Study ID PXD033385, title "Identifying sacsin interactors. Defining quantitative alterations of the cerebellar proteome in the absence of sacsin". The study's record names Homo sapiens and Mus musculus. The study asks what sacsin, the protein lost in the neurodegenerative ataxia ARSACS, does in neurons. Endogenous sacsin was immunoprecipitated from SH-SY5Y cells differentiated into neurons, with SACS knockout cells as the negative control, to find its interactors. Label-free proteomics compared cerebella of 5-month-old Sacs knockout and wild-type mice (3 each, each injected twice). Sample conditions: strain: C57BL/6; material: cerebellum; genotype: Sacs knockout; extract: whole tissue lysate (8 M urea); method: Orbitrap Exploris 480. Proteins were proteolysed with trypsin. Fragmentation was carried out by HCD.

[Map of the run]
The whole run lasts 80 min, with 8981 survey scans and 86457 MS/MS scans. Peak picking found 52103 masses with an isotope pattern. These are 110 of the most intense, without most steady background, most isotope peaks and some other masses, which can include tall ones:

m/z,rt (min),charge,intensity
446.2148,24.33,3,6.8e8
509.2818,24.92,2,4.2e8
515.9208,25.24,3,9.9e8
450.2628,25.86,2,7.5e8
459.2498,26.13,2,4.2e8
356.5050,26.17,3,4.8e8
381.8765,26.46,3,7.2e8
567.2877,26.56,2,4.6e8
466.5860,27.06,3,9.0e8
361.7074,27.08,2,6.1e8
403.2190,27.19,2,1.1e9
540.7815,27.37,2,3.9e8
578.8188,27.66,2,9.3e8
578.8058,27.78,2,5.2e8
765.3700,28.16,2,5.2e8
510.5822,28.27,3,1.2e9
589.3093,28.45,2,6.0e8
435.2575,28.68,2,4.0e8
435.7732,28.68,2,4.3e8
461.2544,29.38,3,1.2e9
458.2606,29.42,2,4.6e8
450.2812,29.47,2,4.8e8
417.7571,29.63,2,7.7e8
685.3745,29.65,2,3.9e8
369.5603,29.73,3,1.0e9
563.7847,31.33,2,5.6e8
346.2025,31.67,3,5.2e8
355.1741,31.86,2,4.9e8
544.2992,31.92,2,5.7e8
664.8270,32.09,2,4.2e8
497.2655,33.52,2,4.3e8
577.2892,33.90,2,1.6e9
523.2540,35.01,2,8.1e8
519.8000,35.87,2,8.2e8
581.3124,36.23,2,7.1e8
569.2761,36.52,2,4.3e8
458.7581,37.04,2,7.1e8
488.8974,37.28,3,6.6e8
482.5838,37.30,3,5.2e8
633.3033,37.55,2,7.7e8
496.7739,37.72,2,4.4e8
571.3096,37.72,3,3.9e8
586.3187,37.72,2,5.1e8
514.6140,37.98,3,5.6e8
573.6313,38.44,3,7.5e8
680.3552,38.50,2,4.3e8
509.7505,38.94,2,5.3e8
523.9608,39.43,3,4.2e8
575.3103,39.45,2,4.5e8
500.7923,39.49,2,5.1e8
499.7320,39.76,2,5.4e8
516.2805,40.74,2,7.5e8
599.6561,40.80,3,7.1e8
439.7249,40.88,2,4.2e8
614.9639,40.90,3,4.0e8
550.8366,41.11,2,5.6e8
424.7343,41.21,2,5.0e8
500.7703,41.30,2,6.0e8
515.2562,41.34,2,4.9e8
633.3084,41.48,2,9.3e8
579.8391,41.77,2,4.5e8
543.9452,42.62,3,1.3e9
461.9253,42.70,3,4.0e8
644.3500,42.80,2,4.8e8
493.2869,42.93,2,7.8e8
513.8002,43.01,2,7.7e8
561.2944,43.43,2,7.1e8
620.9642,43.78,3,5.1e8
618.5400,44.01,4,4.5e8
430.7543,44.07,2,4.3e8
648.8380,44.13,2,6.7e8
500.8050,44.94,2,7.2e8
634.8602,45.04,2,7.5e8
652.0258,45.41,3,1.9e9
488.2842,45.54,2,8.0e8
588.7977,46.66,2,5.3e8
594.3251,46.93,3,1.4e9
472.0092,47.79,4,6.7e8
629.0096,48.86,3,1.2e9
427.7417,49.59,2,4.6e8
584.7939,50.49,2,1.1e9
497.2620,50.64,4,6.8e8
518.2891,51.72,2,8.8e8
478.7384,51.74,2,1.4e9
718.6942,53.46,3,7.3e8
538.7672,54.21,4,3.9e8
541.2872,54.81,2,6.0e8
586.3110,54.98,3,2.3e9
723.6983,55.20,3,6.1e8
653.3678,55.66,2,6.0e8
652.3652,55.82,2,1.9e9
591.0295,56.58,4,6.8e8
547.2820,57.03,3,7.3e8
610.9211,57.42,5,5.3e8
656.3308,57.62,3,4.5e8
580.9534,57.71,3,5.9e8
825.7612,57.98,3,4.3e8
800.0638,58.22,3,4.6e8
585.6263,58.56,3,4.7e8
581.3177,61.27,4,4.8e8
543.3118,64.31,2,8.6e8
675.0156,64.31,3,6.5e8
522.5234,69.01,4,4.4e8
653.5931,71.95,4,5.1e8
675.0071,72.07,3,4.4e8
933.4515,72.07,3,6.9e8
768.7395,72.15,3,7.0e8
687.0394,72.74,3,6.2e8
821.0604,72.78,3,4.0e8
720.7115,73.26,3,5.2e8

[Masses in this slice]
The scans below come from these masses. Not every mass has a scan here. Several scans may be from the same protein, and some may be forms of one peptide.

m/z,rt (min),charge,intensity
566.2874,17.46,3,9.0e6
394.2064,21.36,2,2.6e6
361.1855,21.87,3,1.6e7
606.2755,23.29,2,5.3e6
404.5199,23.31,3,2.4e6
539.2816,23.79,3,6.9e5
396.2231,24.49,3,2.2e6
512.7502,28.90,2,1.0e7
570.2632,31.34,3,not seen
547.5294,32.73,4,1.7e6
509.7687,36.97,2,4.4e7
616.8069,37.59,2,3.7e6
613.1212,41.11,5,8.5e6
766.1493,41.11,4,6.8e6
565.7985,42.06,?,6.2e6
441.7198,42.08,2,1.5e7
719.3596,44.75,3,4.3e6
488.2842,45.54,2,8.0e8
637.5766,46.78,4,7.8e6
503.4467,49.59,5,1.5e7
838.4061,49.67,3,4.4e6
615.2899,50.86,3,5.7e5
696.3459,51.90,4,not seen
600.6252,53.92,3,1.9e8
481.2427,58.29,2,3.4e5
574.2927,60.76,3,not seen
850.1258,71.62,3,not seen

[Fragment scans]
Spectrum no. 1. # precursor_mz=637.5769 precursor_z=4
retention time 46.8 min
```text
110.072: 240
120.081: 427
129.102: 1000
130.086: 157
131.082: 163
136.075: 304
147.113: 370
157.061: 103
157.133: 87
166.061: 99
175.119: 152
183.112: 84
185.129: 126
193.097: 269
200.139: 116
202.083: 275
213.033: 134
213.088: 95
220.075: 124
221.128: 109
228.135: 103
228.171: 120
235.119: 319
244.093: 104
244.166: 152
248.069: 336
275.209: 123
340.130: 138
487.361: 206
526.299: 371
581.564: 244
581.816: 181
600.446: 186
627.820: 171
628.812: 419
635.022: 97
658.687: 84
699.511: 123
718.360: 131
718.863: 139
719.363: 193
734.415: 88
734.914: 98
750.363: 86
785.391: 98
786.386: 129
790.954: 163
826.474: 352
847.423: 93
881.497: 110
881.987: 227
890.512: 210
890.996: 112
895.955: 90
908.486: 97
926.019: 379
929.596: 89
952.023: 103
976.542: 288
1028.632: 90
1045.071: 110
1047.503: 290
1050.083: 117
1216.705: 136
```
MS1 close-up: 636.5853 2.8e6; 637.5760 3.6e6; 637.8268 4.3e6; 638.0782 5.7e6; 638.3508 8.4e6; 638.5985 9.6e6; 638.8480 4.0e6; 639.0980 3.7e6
Annotation:
mz,ion
147.11,y(1)+
275.21,y(2)+
487.36,y(4)+
600.45,y(5)+
699.51,y(6)+
929.60,y(8)+
1216.71,y(11)+
734.42,y(13)++
790.95,y(14)++
826.47,y(15)++
890.51,y(16)++
926.02,y(17)++
976.54,y(18)++
1050.08,y(19)++
248.07,b(2)+
129.10,y(1)-H2O+
130.09,y(1)-NH3+
881.50,y(16)-H2O++
881.99,y(16)-NH3++
220.08,a(2)+
110.07,immonium H
120.08,immonium F
734.91,y(13)++ isotope
Candidate peptides:
  SC[+57.0215]SNFTAQALNHGTETEVLLVKK | 0.99

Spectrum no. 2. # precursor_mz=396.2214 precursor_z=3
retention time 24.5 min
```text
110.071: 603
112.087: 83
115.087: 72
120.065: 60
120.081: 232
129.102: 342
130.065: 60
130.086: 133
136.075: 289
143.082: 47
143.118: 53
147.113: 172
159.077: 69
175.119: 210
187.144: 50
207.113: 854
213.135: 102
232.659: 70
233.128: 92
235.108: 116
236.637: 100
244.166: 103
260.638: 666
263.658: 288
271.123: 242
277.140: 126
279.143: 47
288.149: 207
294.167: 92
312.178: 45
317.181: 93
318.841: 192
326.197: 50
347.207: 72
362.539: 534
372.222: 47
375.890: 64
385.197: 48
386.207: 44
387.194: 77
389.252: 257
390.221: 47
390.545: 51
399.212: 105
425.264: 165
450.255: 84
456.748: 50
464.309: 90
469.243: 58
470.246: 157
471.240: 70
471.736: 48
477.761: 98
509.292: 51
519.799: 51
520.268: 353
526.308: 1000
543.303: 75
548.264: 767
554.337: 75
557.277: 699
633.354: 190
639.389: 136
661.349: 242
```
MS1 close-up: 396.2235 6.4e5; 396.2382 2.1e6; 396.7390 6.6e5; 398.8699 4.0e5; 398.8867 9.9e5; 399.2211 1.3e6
Annotation:
mz,ion
120.07,y(1)+
389.25,y(3)+
526.31,y(4)+
263.66,y(4)++
639.39,y(5)+
450.26,y(7)++
288.15,b(2)+
385.20,b(3)+
548.26,b(4)+
661.35,b(5)+
477.76,b(7)++
372.22,y(3)-NH3+
519.80,y(8)-NH3++
271.12,b(2)-NH3+
469.24,b(7)-NH3++
520.27,a(4)+
633.35,a(5)+
390.22,precursor-H2O+++
390.55,precursor-NH3+++
110.07,immonium H
112.09,immonium R-NH3
136.08,immonium Y
Candidate peptides:
  MRPYIHRLT | 0.99

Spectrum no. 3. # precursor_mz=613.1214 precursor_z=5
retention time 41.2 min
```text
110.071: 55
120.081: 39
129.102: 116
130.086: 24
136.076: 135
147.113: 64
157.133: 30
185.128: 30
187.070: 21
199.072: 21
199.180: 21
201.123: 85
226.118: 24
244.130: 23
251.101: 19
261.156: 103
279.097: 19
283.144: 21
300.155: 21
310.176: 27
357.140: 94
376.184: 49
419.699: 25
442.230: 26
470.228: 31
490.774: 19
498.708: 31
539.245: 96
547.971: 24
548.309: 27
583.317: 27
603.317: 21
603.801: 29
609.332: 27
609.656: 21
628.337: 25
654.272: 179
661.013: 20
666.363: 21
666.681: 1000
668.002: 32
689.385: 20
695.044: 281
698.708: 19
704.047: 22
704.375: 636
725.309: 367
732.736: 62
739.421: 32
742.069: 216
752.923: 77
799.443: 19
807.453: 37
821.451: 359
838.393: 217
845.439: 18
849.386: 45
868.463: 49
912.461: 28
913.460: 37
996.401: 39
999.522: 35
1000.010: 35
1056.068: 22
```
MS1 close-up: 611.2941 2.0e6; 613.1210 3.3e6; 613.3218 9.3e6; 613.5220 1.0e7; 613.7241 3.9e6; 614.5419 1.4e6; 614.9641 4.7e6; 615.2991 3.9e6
Annotation:
mz,ion
147.11,y(1)+
261.16,y(2)+
376.18,y(3)+
539.25,y(4)+
654.27,y(5)+
725.31,y(6)+
838.39,y(7)+
419.70,y(7)++
609.66,y(17)+++
490.77,b(9)++
752.92,b(15)++
821.45,b(16)++
547.97,b(16)+++
609.33,b(18)+++
628.34,b(19)+++
999.52,b(20)++
666.68,b(20)+++
1056.07,b(21)++
704.38,b(21)+++
742.07,b(22)+++
129.10,y(1)-H2O+
130.09,y(1)-NH3+
244.13,y(2)-NH3+
283.14,b(6)-H2O++
157.13,internal IA-CO
185.13,internal IA
187.07,internal AD
251.10,internal DY-CO
279.10,internal DY
300.16,internal IAD
357.14,internal PSGD
470.23,internal PSGDI
110.07,immonium H
136.08,immonium Y
548.31,b(16)+++ isotope
Candidate peptides:
  GRSPGQLQRPTGVAVHPSGDIIIADYDNK | 0.99

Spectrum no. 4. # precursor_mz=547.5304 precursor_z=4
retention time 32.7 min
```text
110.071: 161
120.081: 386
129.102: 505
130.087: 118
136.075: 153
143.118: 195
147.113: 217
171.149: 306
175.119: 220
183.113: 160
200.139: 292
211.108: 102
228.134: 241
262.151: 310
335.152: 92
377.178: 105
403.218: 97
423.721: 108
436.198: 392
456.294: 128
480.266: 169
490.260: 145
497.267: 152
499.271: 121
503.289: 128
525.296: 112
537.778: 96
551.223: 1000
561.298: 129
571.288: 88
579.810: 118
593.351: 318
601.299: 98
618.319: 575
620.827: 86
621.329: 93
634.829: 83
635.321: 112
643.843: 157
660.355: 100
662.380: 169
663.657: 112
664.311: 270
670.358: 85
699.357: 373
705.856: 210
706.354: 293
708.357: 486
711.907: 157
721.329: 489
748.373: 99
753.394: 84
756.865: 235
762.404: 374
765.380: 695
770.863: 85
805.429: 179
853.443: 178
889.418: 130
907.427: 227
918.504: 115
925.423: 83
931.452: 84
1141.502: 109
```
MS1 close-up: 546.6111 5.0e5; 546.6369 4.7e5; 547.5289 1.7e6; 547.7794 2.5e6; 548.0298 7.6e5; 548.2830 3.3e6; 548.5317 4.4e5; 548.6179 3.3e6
Annotation:
mz,ion
175.12,y(1)+
335.15,y(2)+
436.20,y(3)+
551.22,y(4)+
664.31,y(5)+
721.33,y(6)+
925.42,y(8)+
1141.50,y(10)+
663.66,y(17)+++
456.29,b(4)+
593.35,b(5)+
805.43,b(7)+
403.22,b(7)++
918.50,b(8)+
660.36,b(12)++
762.40,b(14)++
618.32,b(17)+++
753.39,b(14)-H2O++
171.15,a(2)+
110.07,immonium H
120.08,immonium F
Candidate peptides:
  VVTRHPDLKTDGFGIDTC[+57.0215]R | 0.99
Looks chimeric with: NLYREGSSIGAIDSR/3 at m/z 546.61, with b(2)+ 228.13, y(2)+ 262.15, y(3)+ 377.18, y(4)+ 490.26, y(5)+ 561.30, b(8)+ 907.43

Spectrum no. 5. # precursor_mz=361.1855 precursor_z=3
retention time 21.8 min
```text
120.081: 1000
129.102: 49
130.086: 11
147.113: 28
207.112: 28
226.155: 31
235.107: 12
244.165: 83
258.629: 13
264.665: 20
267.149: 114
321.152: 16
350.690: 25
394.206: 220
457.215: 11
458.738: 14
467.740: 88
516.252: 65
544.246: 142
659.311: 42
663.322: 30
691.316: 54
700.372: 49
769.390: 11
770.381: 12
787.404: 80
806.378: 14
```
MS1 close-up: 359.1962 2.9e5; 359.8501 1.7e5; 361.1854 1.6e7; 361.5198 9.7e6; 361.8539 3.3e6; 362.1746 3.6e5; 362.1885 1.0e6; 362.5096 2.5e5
Annotation:
mz,ion
147.11,y(1)+
244.17,y(2)+
264.67,y(5)++
700.37,y(7)+
350.69,y(7)++
787.40,y(8)+
394.21,y(8)++
467.74,y(9)++
129.10,y(1)-H2O+
130.09,y(1)-NH3+
226.16,y(2)-H2O+
769.39,y(8)-H2O+
770.38,y(8)-NH3+
458.74,y(9)-H2O++
267.15,a(2)+
207.11,internal FS-CO
235.11,internal FS
120.08,immonium F
Candidate peptides:
  FFSGDRGAPK | 0.99

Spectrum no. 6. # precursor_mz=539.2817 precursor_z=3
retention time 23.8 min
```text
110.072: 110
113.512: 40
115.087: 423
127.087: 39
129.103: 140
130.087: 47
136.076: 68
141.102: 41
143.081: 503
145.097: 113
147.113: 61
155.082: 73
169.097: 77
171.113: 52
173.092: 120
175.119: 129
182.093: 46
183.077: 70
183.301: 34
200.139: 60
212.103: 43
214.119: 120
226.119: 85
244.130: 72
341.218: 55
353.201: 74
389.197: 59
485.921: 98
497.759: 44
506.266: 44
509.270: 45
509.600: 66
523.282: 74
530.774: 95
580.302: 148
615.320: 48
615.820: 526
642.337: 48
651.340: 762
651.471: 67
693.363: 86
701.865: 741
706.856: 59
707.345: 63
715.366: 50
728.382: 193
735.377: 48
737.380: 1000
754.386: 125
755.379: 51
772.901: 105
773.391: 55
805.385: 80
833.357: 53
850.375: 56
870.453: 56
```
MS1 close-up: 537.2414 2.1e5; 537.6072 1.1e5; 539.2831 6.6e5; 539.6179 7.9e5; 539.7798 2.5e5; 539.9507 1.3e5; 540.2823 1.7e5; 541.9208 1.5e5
Annotation:
mz,ion
175.12,y(1)+
523.28,y(9)++
580.30,y(10)++
615.82,y(11)++
651.34,y(12)++
701.87,y(13)++
737.38,y(14)++
772.90,y(15)++
143.08,b(2)+
214.12,b(3)+
870.45,y(7)-NH3+
642.34,y(12)-H2O++
728.38,y(14)-H2O++
115.09,a(2)+
127.09,internal GP-CO
145.10,internal AT-CO
155.08,internal GP
173.09,internal AT
226.12,internal QP
244.13,internal AAT
Candidate peptides:
  AAATAANTGPRQPFSR | 0.99

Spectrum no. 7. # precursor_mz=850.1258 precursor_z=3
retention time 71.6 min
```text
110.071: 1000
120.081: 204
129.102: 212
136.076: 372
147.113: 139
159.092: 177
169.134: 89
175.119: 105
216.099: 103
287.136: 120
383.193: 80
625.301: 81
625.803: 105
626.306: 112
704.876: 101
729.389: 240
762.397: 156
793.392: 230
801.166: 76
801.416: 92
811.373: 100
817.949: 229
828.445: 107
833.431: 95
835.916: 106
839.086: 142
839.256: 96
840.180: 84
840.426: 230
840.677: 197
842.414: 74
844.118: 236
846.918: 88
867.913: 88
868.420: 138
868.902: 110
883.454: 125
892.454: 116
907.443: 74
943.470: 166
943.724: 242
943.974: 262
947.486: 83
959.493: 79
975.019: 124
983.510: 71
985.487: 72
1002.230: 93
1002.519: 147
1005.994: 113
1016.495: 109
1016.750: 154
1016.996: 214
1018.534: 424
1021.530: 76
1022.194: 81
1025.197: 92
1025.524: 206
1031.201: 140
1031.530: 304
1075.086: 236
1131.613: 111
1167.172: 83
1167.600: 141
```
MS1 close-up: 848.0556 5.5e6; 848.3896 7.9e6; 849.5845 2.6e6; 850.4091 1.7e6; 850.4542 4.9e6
Annotation:
mz,ion
147.11,y(1)+
817.95,y(14)++
975.02,y(16)++
1018.53,y(17)++
1075.09,y(18)++
1131.61,y(19)++
216.10,b(2)+
287.14,b(3)+
129.10,y(1)-H2O+
883.45,y(7)-NH3+
383.19,b(4)-NH3+
844.12,precursor-H2O+++
136.08,immonium Y
159.09,immonium W
Candidate peptides:
  QSALISWQPPRAAIENYVLTYK | 0.90

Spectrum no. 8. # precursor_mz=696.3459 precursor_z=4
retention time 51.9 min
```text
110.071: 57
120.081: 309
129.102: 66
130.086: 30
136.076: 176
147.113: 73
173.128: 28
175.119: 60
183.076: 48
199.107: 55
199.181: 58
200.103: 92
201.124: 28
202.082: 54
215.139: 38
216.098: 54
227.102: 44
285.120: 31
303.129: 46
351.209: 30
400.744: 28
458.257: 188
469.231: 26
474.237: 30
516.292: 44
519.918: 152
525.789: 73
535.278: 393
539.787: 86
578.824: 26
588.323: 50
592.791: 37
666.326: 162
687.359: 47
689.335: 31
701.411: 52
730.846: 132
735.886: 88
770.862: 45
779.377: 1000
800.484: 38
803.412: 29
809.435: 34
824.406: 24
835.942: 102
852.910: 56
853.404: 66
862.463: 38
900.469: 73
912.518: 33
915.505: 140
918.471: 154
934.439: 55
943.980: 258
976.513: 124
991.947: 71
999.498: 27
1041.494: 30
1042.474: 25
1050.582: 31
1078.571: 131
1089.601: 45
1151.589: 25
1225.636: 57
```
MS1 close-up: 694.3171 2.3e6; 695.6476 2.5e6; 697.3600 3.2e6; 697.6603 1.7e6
Annotation:
mz,ion
175.12,y(1)+
516.29,y(5)+
535.28,y(10)++
592.79,y(11)++
666.33,y(12)++
730.85,y(13)++
779.38,y(14)++
519.92,y(14)+++
852.91,y(15)++
991.95,y(17)++
1041.49,y(18)++
588.32,b(5)+
701.41,b(6)+
351.21,b(6)++
800.48,b(7)+
400.74,b(7)++
915.51,b(8)+
458.26,b(8)++
1078.57,b(9)+
539.79,b(9)++
1225.64,b(10)+
770.86,y(14)-NH3++
199.18,a(2)+
199.11,internal PE-CO
200.10,internal AQ
227.10,internal PE
110.07,immonium H
120.08,immonium F
136.08,immonium Y
Candidate peptides:
  ILHSHLVDYFPEFDGPQRDAQAAR | 0.99

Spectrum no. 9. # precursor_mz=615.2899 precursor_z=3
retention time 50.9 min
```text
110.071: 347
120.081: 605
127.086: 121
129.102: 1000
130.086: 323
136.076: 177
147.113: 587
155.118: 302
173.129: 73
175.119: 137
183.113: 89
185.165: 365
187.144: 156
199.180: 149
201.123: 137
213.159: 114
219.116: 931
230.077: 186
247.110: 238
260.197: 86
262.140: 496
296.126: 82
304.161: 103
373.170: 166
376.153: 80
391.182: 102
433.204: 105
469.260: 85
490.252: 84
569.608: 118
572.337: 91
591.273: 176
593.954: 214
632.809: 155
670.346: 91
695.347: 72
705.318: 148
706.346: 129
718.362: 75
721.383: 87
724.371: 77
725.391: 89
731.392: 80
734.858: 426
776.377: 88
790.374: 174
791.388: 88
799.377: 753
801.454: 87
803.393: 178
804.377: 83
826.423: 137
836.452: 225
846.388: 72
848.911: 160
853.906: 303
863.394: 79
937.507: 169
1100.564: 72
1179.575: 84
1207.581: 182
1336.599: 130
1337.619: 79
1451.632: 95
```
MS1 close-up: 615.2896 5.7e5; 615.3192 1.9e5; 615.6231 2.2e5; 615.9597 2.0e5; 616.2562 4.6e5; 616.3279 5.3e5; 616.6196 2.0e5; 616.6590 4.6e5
Annotation:
mz,ion
147.11,y(1)+
262.14,y(2)+
391.18,y(3)+
490.25,y(4)+
718.36,y(6)+
632.81,y(11)++
706.35,y(12)++
734.86,y(13)++
799.38,y(14)++
848.91,y(15)++
247.11,b(2)+
376.15,b(3)+
129.10,y(1)-H2O+
130.09,y(1)-NH3+
373.17,y(3)-H2O+
790.37,y(14)-H2O++
183.11,b(2)-CH4SO+
1336.60,b(12)-H2O+
219.12,a(2)+
593.95,precursor-CH4SO+++
185.17,internal IV-CO
213.16,internal IV
120.08,immonium F
Candidate peptides:
  M[+15.9949]VEGFFDRGAS[+27.9949]IVEDK | 0.90

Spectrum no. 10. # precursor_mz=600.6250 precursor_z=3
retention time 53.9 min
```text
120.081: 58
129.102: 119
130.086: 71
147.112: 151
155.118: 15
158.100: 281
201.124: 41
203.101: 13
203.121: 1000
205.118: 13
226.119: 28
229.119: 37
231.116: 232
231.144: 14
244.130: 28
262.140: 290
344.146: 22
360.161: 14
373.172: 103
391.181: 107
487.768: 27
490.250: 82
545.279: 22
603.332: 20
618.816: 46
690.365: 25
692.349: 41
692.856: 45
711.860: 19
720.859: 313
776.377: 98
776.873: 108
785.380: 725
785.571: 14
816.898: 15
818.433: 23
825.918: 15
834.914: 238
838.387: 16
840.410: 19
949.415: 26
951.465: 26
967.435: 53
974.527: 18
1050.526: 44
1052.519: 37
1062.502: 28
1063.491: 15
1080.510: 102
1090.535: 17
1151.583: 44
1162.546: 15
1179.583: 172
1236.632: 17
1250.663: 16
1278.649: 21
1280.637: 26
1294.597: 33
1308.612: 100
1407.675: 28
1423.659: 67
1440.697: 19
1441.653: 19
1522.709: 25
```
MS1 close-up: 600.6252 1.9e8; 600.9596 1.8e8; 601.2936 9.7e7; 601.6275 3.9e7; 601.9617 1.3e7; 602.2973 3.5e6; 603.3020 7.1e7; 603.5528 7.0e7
Compared with scan 9, this peptide measures about 43.99 Da lighter. Recurring here: scan 9's y(1)+, y(2)+, y(3)+ and y(4)+.
Annotation:
mz,ion
147.11,y(1)+
262.14,y(2)+
391.18,y(3)+
490.25,y(4)+
603.33,y(5)+
690.37,y(6)+
818.43,y(8)+
974.53,y(9)+
487.77,y(9)++
545.28,y(10)++
1236.63,y(11)+
618.82,y(11)++
692.35,y(12)++
1440.70,y(13)+
720.86,y(13)++
785.38,y(14)++
834.91,y(15)++
231.12,b(2)+
360.16,b(3)+
129.10,y(1)-H2O+
130.09,y(1)-NH3+
244.13,y(2)-H2O+
373.17,y(3)-H2O+
711.86,y(13)-H2O++
776.38,y(14)-H2O++
776.87,y(14)-NH3++
825.92,y(15)-H2O++
203.12,a(2)+
201.12,internal SI
229.12,internal VE
344.15,internal VED
120.08,immonium F
692.86,y(12)++ isotope
Candidate peptides:
  MVEGFFDRGASIVEDK | 0.99

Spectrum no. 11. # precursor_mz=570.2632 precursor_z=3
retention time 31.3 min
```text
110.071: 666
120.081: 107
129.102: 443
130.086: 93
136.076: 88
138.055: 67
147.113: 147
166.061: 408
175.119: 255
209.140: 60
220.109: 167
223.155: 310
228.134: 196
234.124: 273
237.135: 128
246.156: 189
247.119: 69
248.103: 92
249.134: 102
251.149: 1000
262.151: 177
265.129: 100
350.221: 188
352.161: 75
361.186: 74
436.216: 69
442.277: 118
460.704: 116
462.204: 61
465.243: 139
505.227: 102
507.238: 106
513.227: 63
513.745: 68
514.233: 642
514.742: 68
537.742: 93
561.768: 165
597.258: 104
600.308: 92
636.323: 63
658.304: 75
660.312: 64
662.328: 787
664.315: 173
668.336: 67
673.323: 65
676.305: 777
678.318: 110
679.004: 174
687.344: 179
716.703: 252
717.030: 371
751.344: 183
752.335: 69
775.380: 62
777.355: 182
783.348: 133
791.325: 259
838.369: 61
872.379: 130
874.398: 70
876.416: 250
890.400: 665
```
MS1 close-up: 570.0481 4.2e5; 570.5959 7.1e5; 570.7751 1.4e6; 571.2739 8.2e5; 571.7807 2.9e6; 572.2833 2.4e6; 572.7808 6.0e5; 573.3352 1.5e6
Annotation:
mz,ion
175.12,y(1)+
246.16,y(2)+
361.19,y(3)+
664.32,y(6)+
751.34,y(7)+
838.37,y(8)+
228.13,b(2)+
600.31,y(6)-CH4SO+
687.34,y(7)-CH4SO+
Candidate peptides:
  INMNGINNSSGM[+15.9949]VDAR | 0.90

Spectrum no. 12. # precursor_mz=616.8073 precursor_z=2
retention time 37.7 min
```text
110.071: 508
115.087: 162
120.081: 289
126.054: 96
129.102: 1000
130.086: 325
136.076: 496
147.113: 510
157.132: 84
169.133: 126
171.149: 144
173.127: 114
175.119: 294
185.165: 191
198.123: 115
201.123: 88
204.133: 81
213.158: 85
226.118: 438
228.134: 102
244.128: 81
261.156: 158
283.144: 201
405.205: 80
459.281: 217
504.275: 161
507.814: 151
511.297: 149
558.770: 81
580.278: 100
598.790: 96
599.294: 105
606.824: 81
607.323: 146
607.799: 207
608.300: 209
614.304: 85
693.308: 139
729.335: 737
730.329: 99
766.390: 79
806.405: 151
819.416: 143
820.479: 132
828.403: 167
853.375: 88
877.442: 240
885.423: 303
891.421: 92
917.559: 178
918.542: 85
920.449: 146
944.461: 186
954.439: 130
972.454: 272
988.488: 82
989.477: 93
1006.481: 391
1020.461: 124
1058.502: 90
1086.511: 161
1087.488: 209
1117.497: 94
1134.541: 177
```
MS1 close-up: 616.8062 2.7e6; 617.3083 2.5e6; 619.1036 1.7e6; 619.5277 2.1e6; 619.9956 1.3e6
Annotation:
mz,ion
147.11,y(1)+
261.16,y(2)+
405.21,y(4)+
504.28,y(5)+
614.30,b(4)+
729.34,b(5)+
828.40,b(6)+
885.42,b(7)+
972.45,b(8)+
1086.51,b(9)+
129.10,y(1)-H2O+
130.09,y(1)-NH3+
244.13,y(2)-NH3+
1058.50,y(9)-H2O+
954.44,b(8)-H2O+
944.46,a(8)+
607.80,precursor-H2O++
608.30,precursor-NH3++
120.08,immonium F
136.08,immonium Y
Candidate peptides:
  RFYFDVGSNK | 0.99

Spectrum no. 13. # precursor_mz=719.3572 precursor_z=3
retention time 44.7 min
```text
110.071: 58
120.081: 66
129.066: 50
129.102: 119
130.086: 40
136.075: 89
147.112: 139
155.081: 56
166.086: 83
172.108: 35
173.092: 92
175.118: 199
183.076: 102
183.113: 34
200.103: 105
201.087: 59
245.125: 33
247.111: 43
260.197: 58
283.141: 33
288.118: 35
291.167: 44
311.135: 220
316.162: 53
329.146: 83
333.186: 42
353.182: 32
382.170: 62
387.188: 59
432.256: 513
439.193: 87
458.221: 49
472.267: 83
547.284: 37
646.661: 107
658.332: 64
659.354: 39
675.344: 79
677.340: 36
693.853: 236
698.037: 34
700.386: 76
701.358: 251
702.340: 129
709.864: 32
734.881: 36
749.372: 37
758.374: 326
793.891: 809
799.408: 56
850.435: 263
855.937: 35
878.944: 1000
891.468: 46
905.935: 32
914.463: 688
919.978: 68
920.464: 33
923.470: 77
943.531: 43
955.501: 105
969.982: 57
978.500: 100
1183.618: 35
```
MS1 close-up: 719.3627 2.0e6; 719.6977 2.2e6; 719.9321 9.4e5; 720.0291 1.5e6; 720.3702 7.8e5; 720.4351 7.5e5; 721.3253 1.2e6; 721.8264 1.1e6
Annotation:
mz,ion
175.12,y(1)+
943.53,y(8)+
472.27,y(8)++
658.33,y(11)++
693.85,y(12)++
758.37,y(13)++
793.89,y(14)++
850.44,y(15)++
878.94,y(16)++
914.46,y(17)++
978.50,y(18)++
201.09,b(2)+
329.15,b(3)+
749.37,y(13)-H2O++
969.98,y(18)-NH3++
183.08,b(2)-H2O+
311.14,b(3)-H2O+
382.17,b(4)-H2O+
439.19,b(5)-H2O+
173.09,a(2)+
129.07,internal AG
172.11,internal AQ-CO
200.10,internal AQ
Candidate peptides:
  EAQAGLAEAQEDLEAERVAR | 0.99

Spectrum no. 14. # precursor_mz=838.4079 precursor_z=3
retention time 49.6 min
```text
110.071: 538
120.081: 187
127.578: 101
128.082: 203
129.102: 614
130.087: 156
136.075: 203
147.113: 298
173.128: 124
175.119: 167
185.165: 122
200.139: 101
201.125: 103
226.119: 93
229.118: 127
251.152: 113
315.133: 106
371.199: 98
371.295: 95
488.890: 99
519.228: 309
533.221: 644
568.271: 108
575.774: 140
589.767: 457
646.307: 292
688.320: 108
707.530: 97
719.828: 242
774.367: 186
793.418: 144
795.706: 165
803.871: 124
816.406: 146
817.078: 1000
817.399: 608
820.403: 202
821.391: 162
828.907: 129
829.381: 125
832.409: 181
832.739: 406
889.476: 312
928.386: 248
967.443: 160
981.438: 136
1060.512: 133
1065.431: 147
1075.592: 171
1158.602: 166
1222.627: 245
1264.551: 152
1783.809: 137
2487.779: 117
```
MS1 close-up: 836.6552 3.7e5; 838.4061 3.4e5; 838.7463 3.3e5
Annotation:
mz,ion
147.11,y(1)+
889.48,y(7)+
1075.59,y(9)+
1222.63,y(10)+
793.42,y(13)++
928.39,b(7)+
1065.43,b(8)+
533.22,b(8)++
589.77,b(9)++
646.31,b(10)++
719.83,b(11)++
129.10,y(1)-H2O+
130.09,y(1)-NH3+
803.87,b(13)-H2O++
817.08,precursor-CH4SO+++
832.41,precursor-H2O+++
832.74,precursor-NH3+++
173.13,internal SL-CO
201.13,internal SL
251.15,internal HL
110.07,immonium H
136.08,immonium Y
Candidate peptides:
  YERDSNYHLLM[+15.9949]SVQESLERK | 0.90

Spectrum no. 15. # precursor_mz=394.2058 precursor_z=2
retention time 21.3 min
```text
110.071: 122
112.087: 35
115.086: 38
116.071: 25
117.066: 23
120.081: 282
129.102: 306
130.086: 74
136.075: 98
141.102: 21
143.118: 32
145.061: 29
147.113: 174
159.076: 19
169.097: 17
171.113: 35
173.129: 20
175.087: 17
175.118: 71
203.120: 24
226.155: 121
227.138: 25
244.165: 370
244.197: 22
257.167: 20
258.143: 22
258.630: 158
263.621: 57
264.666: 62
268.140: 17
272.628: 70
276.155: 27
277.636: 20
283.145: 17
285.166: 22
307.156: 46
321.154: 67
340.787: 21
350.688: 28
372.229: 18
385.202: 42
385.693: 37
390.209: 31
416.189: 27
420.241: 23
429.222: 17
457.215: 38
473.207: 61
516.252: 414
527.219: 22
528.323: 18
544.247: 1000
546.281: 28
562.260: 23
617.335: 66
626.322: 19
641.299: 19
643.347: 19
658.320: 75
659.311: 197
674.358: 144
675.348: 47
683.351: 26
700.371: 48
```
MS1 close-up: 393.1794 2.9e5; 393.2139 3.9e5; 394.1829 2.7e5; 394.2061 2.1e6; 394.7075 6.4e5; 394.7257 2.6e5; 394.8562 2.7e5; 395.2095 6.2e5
Against scan 5, this peptide measures about 294.14 Da lighter. Shared peaks include that scan's y(1)+, y(2)+, y(5)++, y(7)+ and y(7)++.
Annotation:
mz,ion
147.11,y(1)+
244.17,y(2)+
528.32,y(5)+
264.67,y(5)++
643.35,y(6)+
700.37,y(7)+
350.69,y(7)++
145.06,b(2)+
416.19,b(4)+
473.21,b(5)+
544.25,b(6)+
272.63,b(6)++
641.30,b(7)+
321.15,b(7)++
129.10,y(1)-H2O+
130.09,y(1)-NH3+
226.16,y(2)-H2O+
227.14,y(2)-NH3+
626.32,y(6)-NH3+
683.35,y(7)-NH3+
527.22,b(6)-NH3+
263.62,b(6)-H2O++
117.07,a(2)+
516.25,a(6)+
385.20,precursor-H2O++
385.69,precursor-NH3++
141.10,internal AP-CO
169.10,internal AP
285.17,internal RGA
112.09,immonium R-NH3
Candidate peptides:
  SGDRGAPK | 0.99

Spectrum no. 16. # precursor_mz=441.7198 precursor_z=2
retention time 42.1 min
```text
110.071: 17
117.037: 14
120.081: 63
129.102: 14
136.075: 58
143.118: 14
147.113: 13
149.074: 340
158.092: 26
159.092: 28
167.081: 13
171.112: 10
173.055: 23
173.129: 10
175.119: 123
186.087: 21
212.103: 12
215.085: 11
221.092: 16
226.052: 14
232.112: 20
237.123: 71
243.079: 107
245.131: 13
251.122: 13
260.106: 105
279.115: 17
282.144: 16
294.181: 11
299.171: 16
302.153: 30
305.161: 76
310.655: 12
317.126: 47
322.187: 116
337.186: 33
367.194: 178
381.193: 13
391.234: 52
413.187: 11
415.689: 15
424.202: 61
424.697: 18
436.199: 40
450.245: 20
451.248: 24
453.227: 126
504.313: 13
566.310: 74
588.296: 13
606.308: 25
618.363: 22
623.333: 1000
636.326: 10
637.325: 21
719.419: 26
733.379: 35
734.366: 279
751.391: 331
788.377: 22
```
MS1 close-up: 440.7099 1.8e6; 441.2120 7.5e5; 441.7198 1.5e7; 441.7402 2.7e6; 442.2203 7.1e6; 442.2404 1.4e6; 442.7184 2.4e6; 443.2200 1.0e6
Annotation:
mz,ion
175.12,y(1)+
322.19,y(2)+
453.23,y(3)+
566.31,y(4)+
623.33,y(5)+
751.39,y(6)+
260.11,b(2)+
317.13,b(3)+
158.09,y(1)-NH3+
305.16,y(2)-NH3+
436.20,y(3)-NH3+
606.31,y(5)-NH3+
734.37,y(6)-NH3+
243.08,b(2)-NH3+
413.19,b(4)-NH3+
232.11,a(2)+
143.12,internal GL-CO
171.11,internal GL
186.09,internal QG
245.13,internal LM
251.12,internal MF-CO
279.12,internal MF
299.17,internal QGL
302.15,internal GLM
120.08,immonium F
Candidate peptides:
  MQGLMFR | 0.99

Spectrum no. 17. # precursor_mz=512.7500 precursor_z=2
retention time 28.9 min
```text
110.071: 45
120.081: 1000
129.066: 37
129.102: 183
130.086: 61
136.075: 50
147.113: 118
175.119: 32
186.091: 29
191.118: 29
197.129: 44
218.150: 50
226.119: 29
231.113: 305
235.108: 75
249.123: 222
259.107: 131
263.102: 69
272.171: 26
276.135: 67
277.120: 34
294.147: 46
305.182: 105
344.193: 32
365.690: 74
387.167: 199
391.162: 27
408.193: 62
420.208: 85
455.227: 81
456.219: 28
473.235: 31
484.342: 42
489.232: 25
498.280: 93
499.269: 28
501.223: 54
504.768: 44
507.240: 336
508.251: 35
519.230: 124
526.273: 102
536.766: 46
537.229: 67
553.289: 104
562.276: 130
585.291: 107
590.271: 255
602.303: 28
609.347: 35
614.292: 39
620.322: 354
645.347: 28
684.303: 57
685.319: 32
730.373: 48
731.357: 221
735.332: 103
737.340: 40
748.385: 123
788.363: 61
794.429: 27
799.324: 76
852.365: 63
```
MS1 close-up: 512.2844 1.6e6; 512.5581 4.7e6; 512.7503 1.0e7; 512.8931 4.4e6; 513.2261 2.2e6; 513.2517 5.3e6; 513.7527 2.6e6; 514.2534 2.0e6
Annotation:
mz,ion
147.11,y(1)+
218.15,y(2)+
305.18,y(3)+
420.21,y(4)+
507.24,y(5)+
620.32,y(6)+
748.39,y(7)+
277.12,b(2)+
129.10,y(1)-H2O+
130.09,y(1)-NH3+
489.23,y(5)-H2O+
730.37,y(7)-H2O+
731.36,y(7)-NH3+
365.69,y(7)-H2O++
259.11,b(2)-H2O+
387.17,b(3)-H2O+
249.12,a(2)+
276.14,internal FQ
120.08,immonium F
Candidate peptides:
  EFQLSDSAK | 0.99
Looks chimeric with: RM[+15.9949]AGSAFDFENM[+15.9949]K/3 at m/z 512.56, with y(2)+ 294.15, y(3)+ 408.19, b(5)+ 519.23, b(6)+ 590.27, y(5)+ 684.30, b(7)+ 737.34, y(6)+ 799.32, b(8)+ 852.37

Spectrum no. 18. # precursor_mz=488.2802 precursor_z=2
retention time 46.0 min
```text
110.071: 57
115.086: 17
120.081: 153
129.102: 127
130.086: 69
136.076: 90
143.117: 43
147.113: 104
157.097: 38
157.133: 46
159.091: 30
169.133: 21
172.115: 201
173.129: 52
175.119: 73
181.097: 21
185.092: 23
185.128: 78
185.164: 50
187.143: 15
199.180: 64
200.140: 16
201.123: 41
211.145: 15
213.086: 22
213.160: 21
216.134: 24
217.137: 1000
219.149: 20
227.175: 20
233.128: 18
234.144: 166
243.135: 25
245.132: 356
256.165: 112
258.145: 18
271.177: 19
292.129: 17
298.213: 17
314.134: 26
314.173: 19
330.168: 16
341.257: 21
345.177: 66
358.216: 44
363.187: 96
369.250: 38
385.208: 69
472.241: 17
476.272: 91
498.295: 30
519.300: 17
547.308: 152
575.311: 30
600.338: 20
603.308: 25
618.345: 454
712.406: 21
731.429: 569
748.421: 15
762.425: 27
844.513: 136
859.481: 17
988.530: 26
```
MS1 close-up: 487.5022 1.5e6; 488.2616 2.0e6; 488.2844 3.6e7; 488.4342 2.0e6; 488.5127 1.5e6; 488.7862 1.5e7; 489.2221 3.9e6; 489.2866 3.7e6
Annotation:
mz,ion
147.11,y(1)+
234.14,y(2)+
363.19,y(3)+
476.27,y(4)+
547.31,y(5)+
618.35,y(6)+
731.43,y(7)+
844.51,y(8)+
245.13,b(2)+
358.22,b(3)+
129.10,y(1)-H2O+
130.09,y(1)-NH3+
216.13,y(2)-H2O+
345.18,y(3)-H2O+
600.34,y(6)-H2O+
217.14,a(2)+
157.13,internal IA-CO
185.13,internal IA
199.18,internal LI-CO
227.18,internal LI
243.14,internal LE
256.17,internal IAA
298.21,internal LIA
314.17,internal ALE
330.17,internal LES
369.25,internal LIAA
385.21,internal AALE
Candidate peptides:
  MLIAALESK | 0.99

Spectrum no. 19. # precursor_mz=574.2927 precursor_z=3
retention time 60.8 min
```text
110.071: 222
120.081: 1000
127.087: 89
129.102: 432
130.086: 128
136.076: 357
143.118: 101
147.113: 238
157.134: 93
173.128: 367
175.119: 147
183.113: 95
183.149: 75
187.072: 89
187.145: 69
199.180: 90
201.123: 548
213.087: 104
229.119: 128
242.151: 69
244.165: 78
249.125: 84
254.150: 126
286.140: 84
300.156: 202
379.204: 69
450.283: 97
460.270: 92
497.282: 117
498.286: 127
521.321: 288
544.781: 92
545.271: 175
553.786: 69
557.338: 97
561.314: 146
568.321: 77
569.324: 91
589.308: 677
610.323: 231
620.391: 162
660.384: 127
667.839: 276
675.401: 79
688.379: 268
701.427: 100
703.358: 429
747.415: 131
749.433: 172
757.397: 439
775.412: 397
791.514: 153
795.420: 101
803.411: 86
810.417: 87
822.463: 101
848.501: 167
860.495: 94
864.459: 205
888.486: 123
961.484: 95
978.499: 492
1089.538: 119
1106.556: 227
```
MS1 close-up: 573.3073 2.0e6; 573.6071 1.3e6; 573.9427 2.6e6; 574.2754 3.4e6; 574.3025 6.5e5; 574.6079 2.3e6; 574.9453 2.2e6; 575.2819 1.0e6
Annotation: none made
Candidate peptides: unidentified
Some peaks fit a peptide that may have been co-isolated: GRVFEVSLADLQNDEVAFRK/4 at m/z 574.05, with y(1)+ 147.11, y(3)+ 450.28, b(4)+ 460.27, y(4)+ 521.32, b(5)+ 589.31, y(5)+ 620.39, b(6)+ 688.38, y(6)+ 749.43, b(7)+ 775.41, y(7)+ 864.46, y(8)+ 978.50, y(9)+ 1106.56

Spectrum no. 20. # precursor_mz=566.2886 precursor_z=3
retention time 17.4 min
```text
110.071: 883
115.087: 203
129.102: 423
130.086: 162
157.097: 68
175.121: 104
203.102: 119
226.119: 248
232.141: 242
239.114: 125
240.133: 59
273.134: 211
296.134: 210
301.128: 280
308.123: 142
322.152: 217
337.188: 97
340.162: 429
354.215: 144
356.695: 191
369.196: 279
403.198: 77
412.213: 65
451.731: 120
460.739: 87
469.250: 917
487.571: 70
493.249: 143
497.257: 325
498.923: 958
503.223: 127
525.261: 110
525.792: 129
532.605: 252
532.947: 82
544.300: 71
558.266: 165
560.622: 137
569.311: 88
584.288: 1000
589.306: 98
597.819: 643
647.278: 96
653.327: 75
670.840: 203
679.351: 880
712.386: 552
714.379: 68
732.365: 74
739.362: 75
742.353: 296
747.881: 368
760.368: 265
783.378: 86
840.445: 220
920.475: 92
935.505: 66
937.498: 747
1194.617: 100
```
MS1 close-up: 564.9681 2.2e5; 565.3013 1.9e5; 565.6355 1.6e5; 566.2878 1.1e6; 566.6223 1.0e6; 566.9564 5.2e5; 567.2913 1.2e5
Annotation:
mz,ion
175.12,y(1)+
232.14,y(2)+
369.20,y(3)+
497.26,y(4)+
584.29,y(5)+
712.39,y(6)+
356.70,y(6)++
840.45,y(7)+
937.50,y(8)+
469.25,y(8)++
525.79,y(9)++
569.31,y(10)++
1194.62,y(11)+
597.82,y(11)++
679.35,y(12)++
747.88,y(13)++
498.92,y(13)+++
532.61,y(14)+++
203.10,b(2)+
340.16,b(3)+
503.22,b(4)+
647.28,b(6)+
760.37,b(7)+
493.25,b(9)++
412.21,y(7)-NH3++
920.48,y(8)-NH3+
460.74,y(8)-NH3++
589.31,y(11)-NH3++
670.84,y(12)-NH3++
739.36,y(13)-NH3++
322.15,b(3)-H2O+
742.35,b(7)-H2O+
732.37,a(7)+
560.62,precursor-NH3+++
226.12,internal PQ
239.11,internal TH
273.13,internal HY-CO
301.13,internal HY
308.12,internal YGS
354.22,internal PQK
110.07,immonium H
Candidate peptides:
  TTHYGSLPQKSQHGR | 0.99

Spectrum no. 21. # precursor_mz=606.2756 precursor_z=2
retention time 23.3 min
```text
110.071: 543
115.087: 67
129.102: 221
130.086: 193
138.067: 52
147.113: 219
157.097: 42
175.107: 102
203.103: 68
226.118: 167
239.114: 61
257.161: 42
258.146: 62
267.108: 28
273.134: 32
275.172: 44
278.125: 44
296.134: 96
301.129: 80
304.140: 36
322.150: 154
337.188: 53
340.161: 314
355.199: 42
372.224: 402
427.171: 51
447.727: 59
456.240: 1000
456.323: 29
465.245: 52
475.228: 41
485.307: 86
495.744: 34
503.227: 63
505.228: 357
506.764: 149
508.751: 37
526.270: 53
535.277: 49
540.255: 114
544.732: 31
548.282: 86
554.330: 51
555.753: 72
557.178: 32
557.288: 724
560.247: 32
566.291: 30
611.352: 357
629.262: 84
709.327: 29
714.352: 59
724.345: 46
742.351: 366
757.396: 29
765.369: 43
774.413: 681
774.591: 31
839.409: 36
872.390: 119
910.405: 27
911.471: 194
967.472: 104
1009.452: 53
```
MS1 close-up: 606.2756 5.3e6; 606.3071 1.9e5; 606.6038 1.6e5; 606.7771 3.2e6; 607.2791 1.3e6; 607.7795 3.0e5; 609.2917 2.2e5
Relative to scan 20, the neutral mass is about 485.31 Da lighter. The peaks in common include scan 20's b(2)+, b(3)+ and b(4)+. Shifted by that mass, divided by the ion's charge: that scan's y(13)++ to 505.23 (y(8)++ here).
Annotation:
mz,ion
147.11,y(1)+
275.17,y(2)+
372.22,y(3)+
485.31,y(4)+
709.33,y(6)+
872.39,y(7)+
1009.45,y(8)+
505.23,y(8)++
555.75,y(9)++
203.10,b(2)+
340.16,b(3)+
503.23,b(4)+
560.25,b(5)+
129.10,y(1)-H2O+
130.09,y(1)-NH3+
257.16,y(2)-H2O+
258.15,y(2)-NH3+
355.20,y(3)-NH3+
554.33,y(5)-H3PO4+
611.35,y(6)-H3PO4+
774.41,y(7)-H3PO4+
911.47,y(8)-H3PO4+
456.24,y(8)-H3PO4++
506.76,y(9)-H3PO4++
322.15,b(3)-H2O+
629.26,b(6)-H3PO4+
742.35,b(7)-H3PO4+
839.41,b(8)-H3PO4+
967.47,b(9)-H3PO4+
175.11,a(2)+
475.23,a(4)+
557.29,precursor-H3PO4++
226.12,internal PQ
239.11,internal TH
273.13,internal HY-CO
301.13,internal HY
110.07,immonium H
Candidate peptides:
  TTHYGS[+79.9663]LPQK | 0.99

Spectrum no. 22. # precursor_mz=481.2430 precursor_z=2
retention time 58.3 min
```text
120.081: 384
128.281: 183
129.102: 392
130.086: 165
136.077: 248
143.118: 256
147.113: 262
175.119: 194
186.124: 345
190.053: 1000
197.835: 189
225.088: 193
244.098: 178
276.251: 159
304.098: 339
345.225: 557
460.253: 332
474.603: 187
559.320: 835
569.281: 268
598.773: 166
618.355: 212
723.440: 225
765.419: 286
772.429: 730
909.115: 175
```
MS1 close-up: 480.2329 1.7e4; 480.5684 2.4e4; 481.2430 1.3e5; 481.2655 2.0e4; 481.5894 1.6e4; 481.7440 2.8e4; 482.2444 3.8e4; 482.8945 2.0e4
Annotation:
mz,ion
175.12,y(1)+
345.23,y(3)+
460.25,y(4)+
559.32,y(5)+
772.43,y(7)+
190.05,b(1)+
304.10,b(2)+
Candidate peptides:
  [+42.0106]-M[+15.9949]NVVDLGR | 0.99

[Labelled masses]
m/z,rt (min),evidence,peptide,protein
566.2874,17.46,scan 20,TTHYGSLPQKSQHGR,Mbp (or a close relative)
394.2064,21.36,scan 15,SGDRGAPK,Mbp (or a close relative)
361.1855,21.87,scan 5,FFSGDRGAPK,Mbp (or a close relative)
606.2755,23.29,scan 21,TTHYGS[+79.9663]LPQK,Mbp (or a close relative)
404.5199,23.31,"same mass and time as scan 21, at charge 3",TTHYGS[+79.9663]LPQK,Mbp (or a close relative)
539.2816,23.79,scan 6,AAATAANTGPRQPFSR,Cep170b
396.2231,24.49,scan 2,MRPYIHRLT,Tnr
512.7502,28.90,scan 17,EFQLSDSAK,Gna11
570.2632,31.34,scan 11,INMNGINNSSGM[+15.9949]VDAR,Ube2v2
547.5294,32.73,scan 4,VVTRHPDLKTDGFGIDTC[+57.0215]R,Capns1
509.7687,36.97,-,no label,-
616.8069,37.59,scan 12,RFYFDVGSNK,Purg
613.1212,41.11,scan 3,GRSPGQLQRPTGVAVHPSGDIIIADYDNK,Trim2
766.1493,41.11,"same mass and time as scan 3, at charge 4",GRSPGQLQRPTGVAVHPSGDIIIADYDNK,Trim2
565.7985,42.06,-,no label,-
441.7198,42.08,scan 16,MQGLMFR,Fam136a
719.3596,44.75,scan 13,EAQAGLAEAQEDLEAERVAR,Myh14
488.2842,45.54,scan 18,MLIAALESK,Myh14
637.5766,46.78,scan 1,SC[+57.0215]SNFTAQALNHGTETEVLLVKK,Trim2
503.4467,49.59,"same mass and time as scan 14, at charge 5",YERDSNYHLLM[+15.9949]SVQESLERK,Glud1
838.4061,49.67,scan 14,YERDSNYHLLM[+15.9949]SVQESLERK,Glud1
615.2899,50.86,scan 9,M[+15.9949]VEGFFDRGAS[+27.9949]IVEDK,Glud1 (or a close relative)
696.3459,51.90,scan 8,ILHSHLVDYFPEFDGPQRDAQAAR,Gna11
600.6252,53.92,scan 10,MVEGFFDRGASIVEDK,Glud1 (or a close relative)
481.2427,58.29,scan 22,[+42.0106]-M[+15.9949]NVVDLGR,Prxl2b
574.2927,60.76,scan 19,no label,-
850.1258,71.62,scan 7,QSALISWQPPRAAIENYVLTYK,Tnr

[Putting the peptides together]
- Scans 1 and 3: 2 peptides of Tripartite motif-containing protein 2 (Trim2, Q9ESN6). These scans cover residues 253-275 and 527-555 of its 744 residues.
- Scans 2 and 7: 2 peptides of Tenascin-R (Tnr, Q8BYI9). These scans cover residues 1055-1076 and 1340-1348 of its 1358 residues.
- Scans 5, 15, 20 and 21: 4 peptides of Isoform 4 of Myelin basic protein (Mbp, P04370-4). These scans cover residues 43-52 and 89-103 of its 195 residues. Each could also come from a close relative.
- Scans 8 and 17: 2 peptides of Guanine nucleotide-binding protein subunit alpha-11 (Gna11, P21278). These scans cover residues 150-158 and 283-306 of its 359 residues.
- Scans 9, 10 and 14: 2 peptides of Glutamate dehydrogenase 1, mitochondrial (Glud1, P26443). These scans cover residues 69-84 and 458-477 of its 558 residues. 1 of the peptides could also come from a close relative.
- Scans 13 and 18: 2 peptides of Myosin-14 (Myh14, Q6URW6). These scans cover residues 1136-1155 and 1835-1843 of its 2000 residues.